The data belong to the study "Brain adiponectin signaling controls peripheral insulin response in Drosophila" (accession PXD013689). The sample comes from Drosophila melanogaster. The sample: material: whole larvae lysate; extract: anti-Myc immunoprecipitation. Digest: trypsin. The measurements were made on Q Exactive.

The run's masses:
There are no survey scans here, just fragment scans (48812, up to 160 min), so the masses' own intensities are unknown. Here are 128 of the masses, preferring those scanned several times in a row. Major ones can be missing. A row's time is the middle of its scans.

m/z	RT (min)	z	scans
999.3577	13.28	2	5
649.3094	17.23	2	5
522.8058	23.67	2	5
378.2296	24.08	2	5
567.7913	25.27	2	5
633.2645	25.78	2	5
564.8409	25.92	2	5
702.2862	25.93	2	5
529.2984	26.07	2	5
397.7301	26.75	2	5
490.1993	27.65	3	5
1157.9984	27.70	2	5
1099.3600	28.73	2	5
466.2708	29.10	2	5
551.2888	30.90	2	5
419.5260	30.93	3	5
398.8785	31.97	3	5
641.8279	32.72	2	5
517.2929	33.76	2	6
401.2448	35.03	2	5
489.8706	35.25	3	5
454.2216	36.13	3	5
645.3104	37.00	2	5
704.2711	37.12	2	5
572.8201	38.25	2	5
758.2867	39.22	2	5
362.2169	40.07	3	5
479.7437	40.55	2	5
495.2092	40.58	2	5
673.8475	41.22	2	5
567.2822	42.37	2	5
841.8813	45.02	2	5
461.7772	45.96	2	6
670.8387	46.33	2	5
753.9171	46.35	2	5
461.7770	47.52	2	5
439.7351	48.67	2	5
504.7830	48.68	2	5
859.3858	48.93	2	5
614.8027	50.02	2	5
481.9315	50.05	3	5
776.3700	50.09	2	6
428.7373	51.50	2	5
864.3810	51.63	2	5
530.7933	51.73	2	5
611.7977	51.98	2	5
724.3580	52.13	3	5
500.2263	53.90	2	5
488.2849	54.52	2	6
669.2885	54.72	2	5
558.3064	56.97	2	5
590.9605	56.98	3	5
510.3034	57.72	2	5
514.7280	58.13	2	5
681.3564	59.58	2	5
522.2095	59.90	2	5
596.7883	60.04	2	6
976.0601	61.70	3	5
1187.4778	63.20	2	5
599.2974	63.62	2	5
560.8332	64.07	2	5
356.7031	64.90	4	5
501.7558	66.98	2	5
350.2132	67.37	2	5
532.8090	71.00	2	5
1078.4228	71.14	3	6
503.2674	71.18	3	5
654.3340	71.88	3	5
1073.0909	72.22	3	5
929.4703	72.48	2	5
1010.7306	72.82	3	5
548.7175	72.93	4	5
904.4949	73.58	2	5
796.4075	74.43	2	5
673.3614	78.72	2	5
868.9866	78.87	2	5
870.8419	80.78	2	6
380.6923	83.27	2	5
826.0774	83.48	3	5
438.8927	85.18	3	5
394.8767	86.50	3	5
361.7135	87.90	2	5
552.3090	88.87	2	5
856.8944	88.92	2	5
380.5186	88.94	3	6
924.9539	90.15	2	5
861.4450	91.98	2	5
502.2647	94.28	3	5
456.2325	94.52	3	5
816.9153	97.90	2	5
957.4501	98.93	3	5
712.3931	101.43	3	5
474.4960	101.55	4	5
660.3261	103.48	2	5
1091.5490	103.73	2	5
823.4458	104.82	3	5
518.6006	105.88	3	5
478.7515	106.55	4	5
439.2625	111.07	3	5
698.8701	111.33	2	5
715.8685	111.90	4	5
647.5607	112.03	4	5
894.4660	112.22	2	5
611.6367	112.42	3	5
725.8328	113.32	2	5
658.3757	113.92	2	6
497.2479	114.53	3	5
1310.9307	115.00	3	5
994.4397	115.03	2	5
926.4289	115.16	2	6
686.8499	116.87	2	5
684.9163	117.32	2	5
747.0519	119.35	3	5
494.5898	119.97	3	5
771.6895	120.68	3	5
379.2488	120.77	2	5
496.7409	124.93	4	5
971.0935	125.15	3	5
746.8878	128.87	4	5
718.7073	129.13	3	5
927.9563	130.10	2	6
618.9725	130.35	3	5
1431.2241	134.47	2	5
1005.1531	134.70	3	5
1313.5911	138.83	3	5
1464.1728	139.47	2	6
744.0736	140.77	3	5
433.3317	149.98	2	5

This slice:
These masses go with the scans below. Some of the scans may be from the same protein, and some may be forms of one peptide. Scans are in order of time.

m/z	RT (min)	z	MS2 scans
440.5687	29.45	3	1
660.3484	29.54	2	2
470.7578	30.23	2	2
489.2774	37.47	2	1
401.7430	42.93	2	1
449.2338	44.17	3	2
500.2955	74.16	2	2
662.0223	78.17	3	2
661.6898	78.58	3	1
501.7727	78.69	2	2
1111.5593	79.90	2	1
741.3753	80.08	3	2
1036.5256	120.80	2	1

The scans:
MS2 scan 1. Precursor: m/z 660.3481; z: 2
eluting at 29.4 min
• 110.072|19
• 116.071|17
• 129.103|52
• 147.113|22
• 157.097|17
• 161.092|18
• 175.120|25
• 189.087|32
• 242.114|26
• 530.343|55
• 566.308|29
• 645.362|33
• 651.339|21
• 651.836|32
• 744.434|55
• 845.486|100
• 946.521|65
Fragment annotation: 175.120 -> y1; 530.343 -> y4; 645.362 -> y5; 744.434 -> y6; 845.486 -> y7; 946.521 -> y8; 566.308 -> y10^2; 189.087 -> b2; 242.114 -> b3-H2O; 161.092 -> a2; 651.339 -> parent-H2O^2; 651.836 -> parent-NH3^2
Possible identities:
#1 STANTTVDKVQR (very strong)

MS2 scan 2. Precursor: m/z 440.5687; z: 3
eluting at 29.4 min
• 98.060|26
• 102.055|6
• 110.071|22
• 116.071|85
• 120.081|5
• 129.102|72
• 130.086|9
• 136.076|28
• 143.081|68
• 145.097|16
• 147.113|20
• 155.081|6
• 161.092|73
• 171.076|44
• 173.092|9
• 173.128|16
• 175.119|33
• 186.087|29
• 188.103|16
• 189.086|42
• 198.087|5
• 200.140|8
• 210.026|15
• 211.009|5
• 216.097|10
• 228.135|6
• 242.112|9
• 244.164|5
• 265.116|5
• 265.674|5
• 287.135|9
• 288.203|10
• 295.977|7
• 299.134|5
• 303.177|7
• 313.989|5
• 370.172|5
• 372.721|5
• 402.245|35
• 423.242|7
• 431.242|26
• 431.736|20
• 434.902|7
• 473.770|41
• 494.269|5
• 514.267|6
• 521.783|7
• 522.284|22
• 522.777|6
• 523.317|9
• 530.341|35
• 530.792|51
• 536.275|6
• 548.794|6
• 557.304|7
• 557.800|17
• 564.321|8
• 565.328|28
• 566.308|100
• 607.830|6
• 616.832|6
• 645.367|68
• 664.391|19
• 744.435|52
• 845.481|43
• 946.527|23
Same neutral mass as scan 1, in a different charge state and at about the same time. Recurring here: that scan's b2, y1, y4, y5, y6, y7, y8 and y10^2.
Fragment annotation: 175.119 -> y1; 303.177 -> y2; 402.245 -> y3; 530.341 -> y4; 265.674 -> y4^2; 645.367 -> y5; 744.435 -> y6; 372.721 -> y6^2; 845.481 -> y7; 423.242 -> y7^2; 946.527 -> y8; 473.770 -> y8^2; 530.792 -> y9^2; 566.308 -> y10^2; 616.832 -> y11^2; 189.086 -> b2; 521.783 -> y9-H2O^2; 557.304 -> y10-H2O^2; 557.800 -> y10-NH3^2; 607.830 -> y11-H2O^2; 171.076 -> b2-H2O; 242.112 -> b3-H2O; 161.092 -> a2; 145.097 -> int(TA-CO); 155.081 -> int(TA-H2O); 173.092 -> int(TA); 186.087 -> int(AN); 188.103 -> int(NT-CO); 198.087 -> int(NT-H2O); 200.140 -> int(VQ-CO); 216.097 -> int(NT); 228.135 -> int(VQ); 287.135 -> int(TAN)
Possible identities:
#1 STANTTVDKVQR (very strong)

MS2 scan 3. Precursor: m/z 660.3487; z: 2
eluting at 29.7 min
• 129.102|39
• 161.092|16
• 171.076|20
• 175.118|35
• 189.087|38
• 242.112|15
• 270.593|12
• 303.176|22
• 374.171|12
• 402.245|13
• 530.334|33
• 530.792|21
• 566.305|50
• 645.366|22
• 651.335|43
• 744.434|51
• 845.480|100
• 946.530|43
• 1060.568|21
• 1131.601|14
Same precursor as scan 1 and at about the same time. Recurring here: scan 1's b2, y1, y4, y5, y6, y7, y8 and y10^2.
Fragment annotation: 175.118 -> y1; 303.176 -> y2; 402.245 -> y3; 530.334 -> y4; 645.366 -> y5; 744.434 -> y6; 845.480 -> y7; 946.530 -> y8; 1060.568 -> y9; 530.792 -> y9^2; 1131.601 -> y10; 566.305 -> y10^2; 189.087 -> b2; 374.171 -> b4; 171.076 -> b2-H2O; 242.112 -> b3-H2O; 161.092 -> a2; 651.335 -> parent-H2O^2
Possible identities:
#1 STANTTVDKVQR (very strong)

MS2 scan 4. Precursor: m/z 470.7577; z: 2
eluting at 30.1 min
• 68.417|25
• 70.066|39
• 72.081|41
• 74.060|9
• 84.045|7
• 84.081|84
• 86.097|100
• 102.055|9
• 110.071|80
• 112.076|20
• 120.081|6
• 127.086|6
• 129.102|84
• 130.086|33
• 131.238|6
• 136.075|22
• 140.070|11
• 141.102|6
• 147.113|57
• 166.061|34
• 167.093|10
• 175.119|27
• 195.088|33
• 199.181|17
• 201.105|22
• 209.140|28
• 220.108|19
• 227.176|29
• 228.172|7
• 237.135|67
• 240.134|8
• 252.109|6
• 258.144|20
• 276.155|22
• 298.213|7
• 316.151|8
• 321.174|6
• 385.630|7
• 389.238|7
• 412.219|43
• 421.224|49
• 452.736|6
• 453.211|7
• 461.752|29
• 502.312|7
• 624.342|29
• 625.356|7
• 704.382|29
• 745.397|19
Fragment annotation: 147.113 -> y1; 276.155 -> y2; 389.238 -> y3; 704.382 -> y6; 421.224 -> y7^2; 237.135 -> b2; 453.211 -> b4; 129.102 -> y1-H2O; 130.086 -> y1-NH3; 258.144 -> y2-H2O; 412.219 -> y7-H2O^2; 209.140 -> a2; 461.752 -> parent-H2O^2; 316.151 -> int(TDV); 72.081 -> immonium V; 74.060 -> immonium T; 84.045 -> immonium E-H2O; 84.081 -> immonium K-NH3; 86.097 -> immonium L/I; 102.055 -> immonium E; 110.071 -> immonium H
Possible identities:
#1 VHTDVIEK (very strong)

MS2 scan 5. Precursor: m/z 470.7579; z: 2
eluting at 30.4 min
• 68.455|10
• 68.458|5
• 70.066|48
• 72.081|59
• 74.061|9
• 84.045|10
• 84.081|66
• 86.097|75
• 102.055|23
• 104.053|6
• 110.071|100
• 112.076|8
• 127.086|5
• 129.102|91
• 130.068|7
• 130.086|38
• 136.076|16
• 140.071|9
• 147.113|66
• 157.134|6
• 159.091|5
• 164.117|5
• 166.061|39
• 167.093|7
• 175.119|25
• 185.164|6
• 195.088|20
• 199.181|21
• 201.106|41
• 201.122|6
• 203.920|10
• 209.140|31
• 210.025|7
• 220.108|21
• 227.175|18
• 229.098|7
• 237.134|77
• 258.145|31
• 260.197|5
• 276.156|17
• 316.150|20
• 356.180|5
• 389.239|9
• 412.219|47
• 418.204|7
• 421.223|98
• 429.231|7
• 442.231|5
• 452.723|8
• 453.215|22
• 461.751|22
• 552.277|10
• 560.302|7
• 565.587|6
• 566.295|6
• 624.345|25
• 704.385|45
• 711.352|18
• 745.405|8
Same precursor as scan 4 and at about the same time. The peaks in common include scan 4's b2, y1, y2, y3, y6 and y7^2.
Fragment annotation: 147.113 -> y1; 276.156 -> y2; 389.239 -> y3; 704.385 -> y6; 421.223 -> y7^2; 237.134 -> b2; 552.277 -> b5; 129.102 -> y1-H2O; 130.086 -> y1-NH3; 258.145 -> y2-H2O; 412.219 -> y7-H2O^2; 209.140 -> a2; 461.751 -> parent-H2O^2; 316.150 -> int(TDV); 429.231 -> int(TDVI); 72.081 -> immonium V; 74.061 -> immonium T; 84.045 -> immonium E-H2O; 84.081 -> immonium K-NH3; 86.097 -> immonium L/I; 102.055 -> immonium E; 110.071 -> immonium H
Possible identities:
#1 VHTDVIEK (very strong)

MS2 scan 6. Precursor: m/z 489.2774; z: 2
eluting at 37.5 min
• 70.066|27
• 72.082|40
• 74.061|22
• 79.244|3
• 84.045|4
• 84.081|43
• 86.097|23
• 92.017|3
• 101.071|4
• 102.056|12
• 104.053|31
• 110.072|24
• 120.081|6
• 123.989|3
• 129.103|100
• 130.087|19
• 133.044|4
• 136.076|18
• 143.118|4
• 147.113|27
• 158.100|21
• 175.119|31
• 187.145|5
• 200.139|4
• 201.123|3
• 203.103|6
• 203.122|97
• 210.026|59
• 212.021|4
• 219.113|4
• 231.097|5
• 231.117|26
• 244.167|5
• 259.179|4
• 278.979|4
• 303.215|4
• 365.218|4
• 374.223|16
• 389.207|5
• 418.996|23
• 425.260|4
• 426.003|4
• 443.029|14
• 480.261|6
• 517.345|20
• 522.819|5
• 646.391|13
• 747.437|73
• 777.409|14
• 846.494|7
Fragment annotation: 175.119 -> y1; 303.215 -> y2; 517.345 -> y4; 259.179 -> y4^2; 646.391 -> y5; 747.437 -> y6; 374.223 -> y6^2; 231.117 -> b2; 365.218 -> y6-H2O^2; 203.122 -> a2; 201.123 -> int(VT); 203.103 -> int(TE-CO); 231.097 -> int(TE); 72.082 -> immonium V; 74.061 -> immonium T; 84.045 -> immonium E-H2O; 84.081 -> immonium K-NH3; 86.097 -> immonium L/I; 102.056 -> immonium E; 104.053 -> immonium M
Possible identities:
#1 MVTETIKR (very strong)

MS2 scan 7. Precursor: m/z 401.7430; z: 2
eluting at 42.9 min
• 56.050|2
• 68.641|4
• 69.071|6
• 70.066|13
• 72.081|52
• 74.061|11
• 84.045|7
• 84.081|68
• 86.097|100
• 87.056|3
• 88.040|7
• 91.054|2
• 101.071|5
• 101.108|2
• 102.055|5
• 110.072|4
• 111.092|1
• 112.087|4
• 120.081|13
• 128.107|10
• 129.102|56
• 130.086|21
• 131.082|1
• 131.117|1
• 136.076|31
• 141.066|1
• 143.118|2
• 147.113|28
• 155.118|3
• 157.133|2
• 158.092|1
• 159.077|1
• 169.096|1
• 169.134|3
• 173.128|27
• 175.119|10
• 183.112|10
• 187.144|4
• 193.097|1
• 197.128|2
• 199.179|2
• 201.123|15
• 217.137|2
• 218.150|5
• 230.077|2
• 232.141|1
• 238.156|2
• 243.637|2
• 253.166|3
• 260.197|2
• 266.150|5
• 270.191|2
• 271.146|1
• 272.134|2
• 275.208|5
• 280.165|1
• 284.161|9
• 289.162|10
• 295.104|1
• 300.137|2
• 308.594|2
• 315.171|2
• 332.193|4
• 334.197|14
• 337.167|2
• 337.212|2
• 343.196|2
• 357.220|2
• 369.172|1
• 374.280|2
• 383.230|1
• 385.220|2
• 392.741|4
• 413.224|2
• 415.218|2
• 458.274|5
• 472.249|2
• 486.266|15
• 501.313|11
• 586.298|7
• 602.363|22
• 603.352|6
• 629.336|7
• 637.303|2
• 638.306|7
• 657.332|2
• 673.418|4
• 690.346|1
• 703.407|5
Fragment annotation: 175.119 -> y1; 232.141 -> y2; 289.162 -> y3; 501.313 -> y5; 602.363 -> y6; 703.407 -> y7; 201.123 -> b2; 158.092 -> y1-NH3; 272.134 -> y3-NH3; 385.220 -> y4-NH3; 183.112 -> b2-H2O; 284.161 -> b3-H2O; 383.230 -> b4-H2O; 173.128 -> a2; 392.741 -> parent-H2O^2; 72.081 -> immonium V; 74.061 -> immonium T; 86.097 -> immonium L/I; 112.087 -> immonium R-NH3
Possible identities:
#1 VTTVIGGR (very strong)

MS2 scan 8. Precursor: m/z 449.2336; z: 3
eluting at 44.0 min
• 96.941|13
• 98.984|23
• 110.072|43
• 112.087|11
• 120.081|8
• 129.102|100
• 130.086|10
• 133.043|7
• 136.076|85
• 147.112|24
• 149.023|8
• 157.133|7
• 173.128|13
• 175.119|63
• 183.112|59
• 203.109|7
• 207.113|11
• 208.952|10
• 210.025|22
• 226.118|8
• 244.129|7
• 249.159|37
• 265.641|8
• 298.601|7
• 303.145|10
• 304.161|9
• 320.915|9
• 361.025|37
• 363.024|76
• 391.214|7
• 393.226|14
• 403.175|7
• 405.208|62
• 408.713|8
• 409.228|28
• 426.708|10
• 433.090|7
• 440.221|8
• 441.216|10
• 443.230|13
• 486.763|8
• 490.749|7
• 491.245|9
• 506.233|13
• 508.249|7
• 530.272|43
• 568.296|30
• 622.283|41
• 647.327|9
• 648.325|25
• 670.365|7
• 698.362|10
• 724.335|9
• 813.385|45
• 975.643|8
Fragment annotation: 175.119 -> y1; 304.161 -> y2; 405.208 -> y3; 203.109 -> y3^2; 648.325 -> y5; 408.713 -> y7^2; 486.763 -> y8^2; 568.296 -> y9^2; 530.272 -> b4; 265.641 -> b4^2; 698.362 -> b6; 813.385 -> b7; 183.112 -> a2; 670.365 -> a6; 443.230 -> parent-H2O^3; 244.129 -> int(DK); 440.221 -> int(RPAD); 112.087 -> immonium R-NH3; 136.076 -> immonium Y
Possible identities:
#1 [Gln->pyro-Glu]-QVYRPADKTER (very strong)

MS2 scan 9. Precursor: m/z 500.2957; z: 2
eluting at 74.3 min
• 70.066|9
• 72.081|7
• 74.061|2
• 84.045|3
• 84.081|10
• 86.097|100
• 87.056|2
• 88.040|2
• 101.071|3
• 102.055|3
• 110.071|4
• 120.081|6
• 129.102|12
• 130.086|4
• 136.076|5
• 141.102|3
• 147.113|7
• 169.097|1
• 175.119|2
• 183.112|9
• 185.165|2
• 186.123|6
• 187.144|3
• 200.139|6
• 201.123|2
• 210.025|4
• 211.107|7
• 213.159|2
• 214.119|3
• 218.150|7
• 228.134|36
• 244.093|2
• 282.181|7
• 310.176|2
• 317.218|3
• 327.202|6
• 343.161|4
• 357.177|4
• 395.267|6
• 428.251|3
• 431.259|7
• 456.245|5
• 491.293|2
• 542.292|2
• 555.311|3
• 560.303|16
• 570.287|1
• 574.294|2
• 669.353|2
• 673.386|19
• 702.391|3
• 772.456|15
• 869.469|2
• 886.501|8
Fragment annotation: 147.113 -> y1; 218.150 -> y2; 317.218 -> y3; 431.259 -> y4; 560.303 -> y5; 673.386 -> y6; 772.456 -> y7; 886.501 -> y8; 228.134 -> b2; 327.202 -> b3; 129.102 -> y1-H2O; 130.086 -> y1-NH3; 201.123 -> y2-NH3; 542.292 -> y5-H2O; 869.469 -> y8-NH3; 211.107 -> b2-NH3; 310.176 -> b3-NH3; 200.139 -> a2; 491.293 -> parent-H2O^2; 185.165 -> int(VI-CO); 186.123 -> int(NV-CO); 213.159 -> int(VI); 214.119 -> int(NV); 244.093 -> int(EN); 343.161 -> int(ENV); 357.177 -> int(IEN); 456.245 -> int(NVIE); 72.081 -> immonium V; 84.045 -> immonium E-H2O; 84.081 -> immonium K-NH3; 86.097 -> immonium L/I; 87.056 -> immonium N; 102.055 -> immonium E
Possible identities:
#1 INVIENVAK (very strong)

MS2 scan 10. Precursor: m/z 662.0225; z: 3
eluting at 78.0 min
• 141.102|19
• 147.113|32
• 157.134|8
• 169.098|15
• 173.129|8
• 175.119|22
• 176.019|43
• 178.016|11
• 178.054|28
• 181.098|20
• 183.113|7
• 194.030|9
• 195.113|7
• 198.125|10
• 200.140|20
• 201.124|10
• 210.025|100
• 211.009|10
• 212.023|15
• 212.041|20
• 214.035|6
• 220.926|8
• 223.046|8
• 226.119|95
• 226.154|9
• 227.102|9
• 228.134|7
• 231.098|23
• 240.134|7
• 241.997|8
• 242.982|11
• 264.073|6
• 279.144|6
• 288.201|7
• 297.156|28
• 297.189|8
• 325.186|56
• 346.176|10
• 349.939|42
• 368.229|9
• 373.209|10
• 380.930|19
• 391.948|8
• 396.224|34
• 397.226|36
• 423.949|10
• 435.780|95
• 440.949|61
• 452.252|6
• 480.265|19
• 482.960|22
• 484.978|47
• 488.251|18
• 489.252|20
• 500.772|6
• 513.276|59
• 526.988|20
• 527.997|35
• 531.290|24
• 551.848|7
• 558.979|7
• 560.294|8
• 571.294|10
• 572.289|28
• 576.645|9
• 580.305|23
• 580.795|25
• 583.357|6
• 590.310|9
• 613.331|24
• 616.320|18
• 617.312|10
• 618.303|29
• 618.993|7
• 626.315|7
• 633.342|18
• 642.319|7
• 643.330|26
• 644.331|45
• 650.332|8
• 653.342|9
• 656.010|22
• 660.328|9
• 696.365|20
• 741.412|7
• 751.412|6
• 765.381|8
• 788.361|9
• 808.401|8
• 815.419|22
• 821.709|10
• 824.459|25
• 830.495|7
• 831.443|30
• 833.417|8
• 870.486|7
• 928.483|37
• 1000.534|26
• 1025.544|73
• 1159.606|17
Fragment annotation: none made
Possible identities: no confident match

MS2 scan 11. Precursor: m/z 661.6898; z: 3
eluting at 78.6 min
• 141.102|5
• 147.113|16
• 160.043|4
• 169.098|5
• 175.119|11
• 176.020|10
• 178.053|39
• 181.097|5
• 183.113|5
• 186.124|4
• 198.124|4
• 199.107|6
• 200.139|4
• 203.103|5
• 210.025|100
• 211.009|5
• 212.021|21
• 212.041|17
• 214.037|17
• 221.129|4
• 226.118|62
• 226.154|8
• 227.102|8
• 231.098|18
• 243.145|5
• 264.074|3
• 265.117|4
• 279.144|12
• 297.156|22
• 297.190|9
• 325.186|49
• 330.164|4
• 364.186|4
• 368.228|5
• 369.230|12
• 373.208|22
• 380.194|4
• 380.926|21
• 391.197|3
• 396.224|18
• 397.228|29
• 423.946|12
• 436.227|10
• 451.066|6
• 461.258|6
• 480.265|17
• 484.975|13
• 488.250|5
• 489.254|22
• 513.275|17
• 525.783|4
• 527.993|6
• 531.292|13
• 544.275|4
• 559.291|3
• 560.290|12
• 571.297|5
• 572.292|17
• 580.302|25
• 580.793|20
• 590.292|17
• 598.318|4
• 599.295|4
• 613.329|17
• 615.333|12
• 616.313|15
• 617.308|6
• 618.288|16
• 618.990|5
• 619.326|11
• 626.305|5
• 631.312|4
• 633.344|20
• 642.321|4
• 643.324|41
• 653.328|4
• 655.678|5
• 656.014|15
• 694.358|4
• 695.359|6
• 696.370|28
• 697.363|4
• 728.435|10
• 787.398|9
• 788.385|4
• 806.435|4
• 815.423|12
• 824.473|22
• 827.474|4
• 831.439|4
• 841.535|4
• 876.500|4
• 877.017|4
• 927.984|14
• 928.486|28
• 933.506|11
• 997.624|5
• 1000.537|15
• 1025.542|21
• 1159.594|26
Fragment annotation: 147.113 -> y1; 373.208 -> y3; 933.506 -> y8; 1159.594 -> y10; 580.302 -> y10^2; 815.423 -> y14^2; 927.984 -> y16^2; 618.990 -> y16^3; 226.154 -> b2; 696.370 -> b6; 824.473 -> b7; 461.258 -> b8^2; 525.783 -> b9^2; 571.297 -> y10-H2O^2; 806.435 -> y14-H2O^2; 169.098 -> b3-NH3^2; 226.118 -> b4-H2O^2; 655.678 -> parent-H2O^3; 656.014 -> parent-NH3^3; 928.486 -> y16^2 iso1
Possible identities:
#1 KPQDNLKPEGEFVKPEK (very strong)

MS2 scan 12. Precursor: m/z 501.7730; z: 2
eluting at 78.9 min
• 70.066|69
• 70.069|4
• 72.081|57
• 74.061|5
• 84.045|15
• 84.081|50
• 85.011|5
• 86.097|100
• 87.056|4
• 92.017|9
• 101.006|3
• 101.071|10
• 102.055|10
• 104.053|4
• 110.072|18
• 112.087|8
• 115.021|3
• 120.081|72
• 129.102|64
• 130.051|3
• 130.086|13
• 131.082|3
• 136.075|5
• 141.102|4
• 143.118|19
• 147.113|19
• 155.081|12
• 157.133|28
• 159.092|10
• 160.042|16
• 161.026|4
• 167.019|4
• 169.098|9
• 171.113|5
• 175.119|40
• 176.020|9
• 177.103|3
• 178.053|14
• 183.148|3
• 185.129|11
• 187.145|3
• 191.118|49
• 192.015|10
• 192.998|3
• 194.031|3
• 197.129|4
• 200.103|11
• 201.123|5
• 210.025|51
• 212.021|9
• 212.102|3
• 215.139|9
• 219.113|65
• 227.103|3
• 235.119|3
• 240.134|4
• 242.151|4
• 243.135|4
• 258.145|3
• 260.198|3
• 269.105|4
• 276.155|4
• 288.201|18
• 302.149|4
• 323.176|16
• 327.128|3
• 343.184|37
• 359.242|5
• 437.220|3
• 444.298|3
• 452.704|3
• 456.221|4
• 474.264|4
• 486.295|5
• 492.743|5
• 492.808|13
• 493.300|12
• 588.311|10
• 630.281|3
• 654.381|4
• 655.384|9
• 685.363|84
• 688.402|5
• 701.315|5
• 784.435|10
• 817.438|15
Fragment annotation: 175.119 -> y1; 359.242 -> y3; 474.264 -> y4; 588.311 -> y5; 685.363 -> y6; 343.184 -> y6^2; 784.435 -> y7; 219.113 -> b2; 191.118 -> a2; 157.133 -> int(IA-CO); 185.129 -> int(IA); 197.129 -> int(VP); 212.102 -> int(PN); 327.128 -> int(PND); 70.066 -> immonium P; 72.081 -> immonium V; 86.097 -> immonium L/I; 87.056 -> immonium N; 112.087 -> immonium R-NH3; 120.081 -> immonium F
Possible identities:
#1 AFVPNDIAR (very strong)

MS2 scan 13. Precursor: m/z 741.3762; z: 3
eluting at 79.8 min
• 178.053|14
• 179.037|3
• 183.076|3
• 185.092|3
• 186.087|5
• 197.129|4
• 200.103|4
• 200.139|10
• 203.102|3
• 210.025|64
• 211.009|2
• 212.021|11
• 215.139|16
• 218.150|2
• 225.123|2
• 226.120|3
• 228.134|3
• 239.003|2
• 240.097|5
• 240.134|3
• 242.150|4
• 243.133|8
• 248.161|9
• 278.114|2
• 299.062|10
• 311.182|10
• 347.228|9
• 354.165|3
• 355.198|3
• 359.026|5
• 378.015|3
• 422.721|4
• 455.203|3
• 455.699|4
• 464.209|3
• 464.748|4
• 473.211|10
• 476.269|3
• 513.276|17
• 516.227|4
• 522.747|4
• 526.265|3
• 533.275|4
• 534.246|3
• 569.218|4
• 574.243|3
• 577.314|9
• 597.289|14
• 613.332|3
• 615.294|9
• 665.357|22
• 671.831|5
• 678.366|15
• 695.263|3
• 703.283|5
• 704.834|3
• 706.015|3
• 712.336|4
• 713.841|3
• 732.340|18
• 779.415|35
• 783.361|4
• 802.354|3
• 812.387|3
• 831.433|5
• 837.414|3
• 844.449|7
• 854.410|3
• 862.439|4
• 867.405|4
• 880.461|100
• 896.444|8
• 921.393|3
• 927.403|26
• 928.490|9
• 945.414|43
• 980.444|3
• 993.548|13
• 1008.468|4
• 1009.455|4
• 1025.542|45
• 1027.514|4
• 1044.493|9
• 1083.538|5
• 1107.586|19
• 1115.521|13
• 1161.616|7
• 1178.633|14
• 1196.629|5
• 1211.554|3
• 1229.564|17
Fragment annotation: 248.161 -> y2; 347.228 -> y3; 476.269 -> y4; 577.314 -> y5; 678.366 -> y6; 779.415 -> y7; 880.461 -> y8; 993.548 -> y9; 1107.586 -> y10; 1178.633 -> y11; 243.133 -> b2; 615.294 -> b5; 945.414 -> b8; 473.211 -> b8^2; 1044.493 -> b9; 522.747 -> b9^2; 1115.521 -> b10; 1229.564 -> b11; 671.831 -> b12^2; 862.439 -> y8-H2O; 1161.616 -> y11-NH3; 225.123 -> b2-H2O; 354.165 -> b3-H2O; 597.289 -> b5-H2O; 812.387 -> b7-H2O; 927.403 -> b8-H2O; 464.209 -> b8-H2O^2; 1211.554 -> b11-H2O; 713.841 -> b13-NH3^2; 215.139 -> a2; 185.092 -> int(TT-H2O); 186.087 -> int(AN); 200.139 -> int(NI-CO); 203.102 -> int(TT); 228.134 -> int(NI)
Possible identities:
#1 EIEKDNTDVANITTTTEVTK (very strong)

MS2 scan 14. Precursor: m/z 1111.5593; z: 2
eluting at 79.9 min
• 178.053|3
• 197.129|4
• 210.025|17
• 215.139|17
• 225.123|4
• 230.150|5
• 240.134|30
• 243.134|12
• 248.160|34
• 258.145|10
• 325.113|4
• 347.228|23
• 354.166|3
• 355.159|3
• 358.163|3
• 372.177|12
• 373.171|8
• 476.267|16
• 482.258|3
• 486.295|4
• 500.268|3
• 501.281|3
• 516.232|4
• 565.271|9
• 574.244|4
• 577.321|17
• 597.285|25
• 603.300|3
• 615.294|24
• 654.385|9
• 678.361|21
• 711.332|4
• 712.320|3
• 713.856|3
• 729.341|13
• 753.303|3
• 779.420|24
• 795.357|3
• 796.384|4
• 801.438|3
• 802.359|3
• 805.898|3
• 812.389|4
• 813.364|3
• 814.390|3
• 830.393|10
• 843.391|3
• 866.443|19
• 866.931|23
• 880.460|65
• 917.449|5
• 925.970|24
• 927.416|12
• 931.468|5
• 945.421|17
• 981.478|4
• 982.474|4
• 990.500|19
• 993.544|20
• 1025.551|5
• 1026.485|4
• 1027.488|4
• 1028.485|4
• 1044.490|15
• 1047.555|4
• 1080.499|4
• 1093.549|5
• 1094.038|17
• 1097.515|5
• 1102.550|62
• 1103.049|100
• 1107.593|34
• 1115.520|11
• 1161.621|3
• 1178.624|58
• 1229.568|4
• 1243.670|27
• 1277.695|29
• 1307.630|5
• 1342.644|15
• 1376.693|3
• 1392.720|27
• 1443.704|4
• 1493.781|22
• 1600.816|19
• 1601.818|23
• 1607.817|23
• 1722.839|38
Same neutral mass as scan 13, at another charge and at about the same time. Shared peaks include that scan's y4, y5, y6, y7, y8, y9, y10 and y11.
Fragment annotation: 248.160 -> y2; 347.228 -> y3; 476.267 -> y4; 577.321 -> y5; 678.361 -> y6; 779.420 -> y7; 880.460 -> y8; 993.544 -> y9; 1107.593 -> y10; 1178.624 -> y11; 1277.695 -> y12; 1392.720 -> y13; 1493.781 -> y14; 1607.817 -> y15; 1722.839 -> y16; 925.970 -> y17^2; 990.500 -> y18^2; 243.134 -> b2; 372.177 -> b3; 500.268 -> b4; 615.294 -> b5; 729.341 -> b6; 830.393 -> b7; 945.421 -> b8; 1044.490 -> b9; 1115.520 -> b10; 1229.568 -> b11; 1342.644 -> b12; 1443.704 -> b13; 230.150 -> y2-H2O; 1161.621 -> y11-NH3; 917.449 -> y17-NH3^2; 981.478 -> y18-H2O^2; 225.123 -> b2-H2O; 354.166 -> b3-H2O; 482.258 -> b4-H2O; 597.285 -> b5-H2O; 711.332 -> b6-H2O; 712.320 -> b6-NH3; 812.389 -> b7-H2O; 813.364 -> b7-NH3; 927.416 -> b8-H2O; 1026.485 -> b9-H2O; 1097.515 -> b10-H2O; 814.390 -> b15-H2O^2; 215.139 -> a2; 1102.550 -> parent-H2O^2; 1103.049 -> parent-NH3^2; 240.134 -> int(EK-H2O); 258.145 -> int(EK); 355.159 -> int(EKD-H2O); 373.171 -> int(EKD); 1027.488 -> b9-H2O iso1; 1028.485 -> b9-H2O iso2
Possible identities:
#1 EIEKDNTDVANITTTTEVTK (very strong)

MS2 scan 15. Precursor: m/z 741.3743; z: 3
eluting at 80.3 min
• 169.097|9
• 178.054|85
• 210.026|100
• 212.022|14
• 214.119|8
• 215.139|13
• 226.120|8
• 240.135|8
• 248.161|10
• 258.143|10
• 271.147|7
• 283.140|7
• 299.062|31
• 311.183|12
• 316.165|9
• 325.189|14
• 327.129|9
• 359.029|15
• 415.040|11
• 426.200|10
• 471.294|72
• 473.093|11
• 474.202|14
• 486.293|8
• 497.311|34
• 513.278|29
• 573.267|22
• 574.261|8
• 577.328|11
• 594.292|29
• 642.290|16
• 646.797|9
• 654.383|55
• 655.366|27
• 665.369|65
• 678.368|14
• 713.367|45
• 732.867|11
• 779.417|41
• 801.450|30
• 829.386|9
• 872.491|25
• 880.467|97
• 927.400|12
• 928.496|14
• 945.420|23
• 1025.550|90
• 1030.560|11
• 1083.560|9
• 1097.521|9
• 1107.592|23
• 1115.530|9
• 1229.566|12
The same neutral mass as scan 14, in a different charge state and at about the same time. Recurring here: that scan's b10, b11, y2, y5, y6, y7, y8 and y10.
Fragment annotation: 248.161 -> y2; 577.328 -> y5; 678.368 -> y6; 779.417 -> y7; 880.467 -> y8; 1107.592 -> y10; 945.420 -> b8; 1115.530 -> b10; 1229.566 -> b11; 927.400 -> b8-H2O; 1097.521 -> b10-H2O; 215.139 -> a2
Possible identities:
#1 EIEKDNTDVANITTTTEVTK (strong)

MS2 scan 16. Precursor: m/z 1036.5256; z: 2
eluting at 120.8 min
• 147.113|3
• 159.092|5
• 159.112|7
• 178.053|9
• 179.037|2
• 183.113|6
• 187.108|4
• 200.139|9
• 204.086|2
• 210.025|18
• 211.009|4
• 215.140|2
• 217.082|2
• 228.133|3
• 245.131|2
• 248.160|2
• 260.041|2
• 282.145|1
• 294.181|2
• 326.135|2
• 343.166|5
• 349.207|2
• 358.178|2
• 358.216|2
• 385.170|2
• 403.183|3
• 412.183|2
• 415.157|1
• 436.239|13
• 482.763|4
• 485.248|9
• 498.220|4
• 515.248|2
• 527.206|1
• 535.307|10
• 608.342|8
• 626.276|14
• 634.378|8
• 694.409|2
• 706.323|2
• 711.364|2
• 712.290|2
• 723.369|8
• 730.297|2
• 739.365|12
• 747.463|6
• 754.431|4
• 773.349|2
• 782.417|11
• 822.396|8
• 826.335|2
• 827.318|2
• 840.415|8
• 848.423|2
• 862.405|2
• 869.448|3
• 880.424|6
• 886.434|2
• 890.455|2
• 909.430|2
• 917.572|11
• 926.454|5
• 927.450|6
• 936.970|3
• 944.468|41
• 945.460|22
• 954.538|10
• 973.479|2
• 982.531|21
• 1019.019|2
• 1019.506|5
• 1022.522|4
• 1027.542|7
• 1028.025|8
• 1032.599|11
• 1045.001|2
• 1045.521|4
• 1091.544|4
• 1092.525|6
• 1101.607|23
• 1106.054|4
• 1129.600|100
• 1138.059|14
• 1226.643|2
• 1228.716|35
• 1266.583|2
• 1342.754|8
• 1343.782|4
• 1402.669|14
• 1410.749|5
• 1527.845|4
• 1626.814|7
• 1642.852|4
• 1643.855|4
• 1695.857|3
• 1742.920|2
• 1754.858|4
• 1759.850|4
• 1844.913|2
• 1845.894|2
Fragment annotation: 147.113 -> y1; 248.160 -> y2; 349.207 -> y3; 436.239 -> y4; 535.307 -> y5; 634.378 -> y6; 747.463 -> y7; 917.572 -> y9; 1032.599 -> y10; 1228.716 -> y12; 1342.754 -> y13; 1527.845 -> y15; 1642.852 -> y16; 1844.913 -> y18; 228.133 -> b2; 343.166 -> b3; 730.297 -> b7; 326.135 -> b3-NH3; 412.183 -> b4-H2O; 527.206 -> b5-H2O; 712.290 -> b7-H2O; 826.335 -> b8-H2O; 827.318 -> b8-NH3; 200.139 -> a2; 1027.542 -> parent-H2O^2; 1028.025 -> parent-NH3^2; 415.157 -> int(N[Deamidated]GQN); 1643.855 -> y16 iso1
Possible identities:
#1 QVDSN[Deamidated]GQNPVDGLIVVSTTK (very strong)

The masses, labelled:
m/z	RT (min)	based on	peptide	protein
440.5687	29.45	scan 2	STANTTVDKVQR	Sdb
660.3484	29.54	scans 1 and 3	STANTTVDKVQR	Sdb
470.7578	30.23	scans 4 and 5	VHTDVIEK	Sdb
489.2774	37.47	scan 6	MVTETIKR	Sdb
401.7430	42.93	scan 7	VTTVIGGR	Sdb
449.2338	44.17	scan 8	[Gln->pyro-Glu]-QVYRPADKTER	Sdb
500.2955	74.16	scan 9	INVIENVAK	Sdb
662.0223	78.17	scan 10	unlabelled	-
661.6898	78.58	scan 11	KPQDNLKPEGEFVKPEK	Sdb
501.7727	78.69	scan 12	AFVPNDIAR	Sdb
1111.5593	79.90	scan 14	EIEKDNTDVANITTTTEVTK	Sdb
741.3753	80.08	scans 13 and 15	EIEKDNTDVANITTTTEVTK	Sdb
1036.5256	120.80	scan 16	QVDSN[Deamidated]GQNPVDGLIVVSTTK	Sdb

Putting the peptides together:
- Scans 1, 2, 3, 4, 5, 6, 7, 8, 9, 11, 12, 13, 14, 15 and 16: 10 peptides of SAXO downstream of blistered (Sdb, A1Z9M5). These scans cover residues 483-511, 527-534, 1030-1057, 3461-3468, 3494-3505, 3542-3569 and 3585-3593 of its 4012 residues.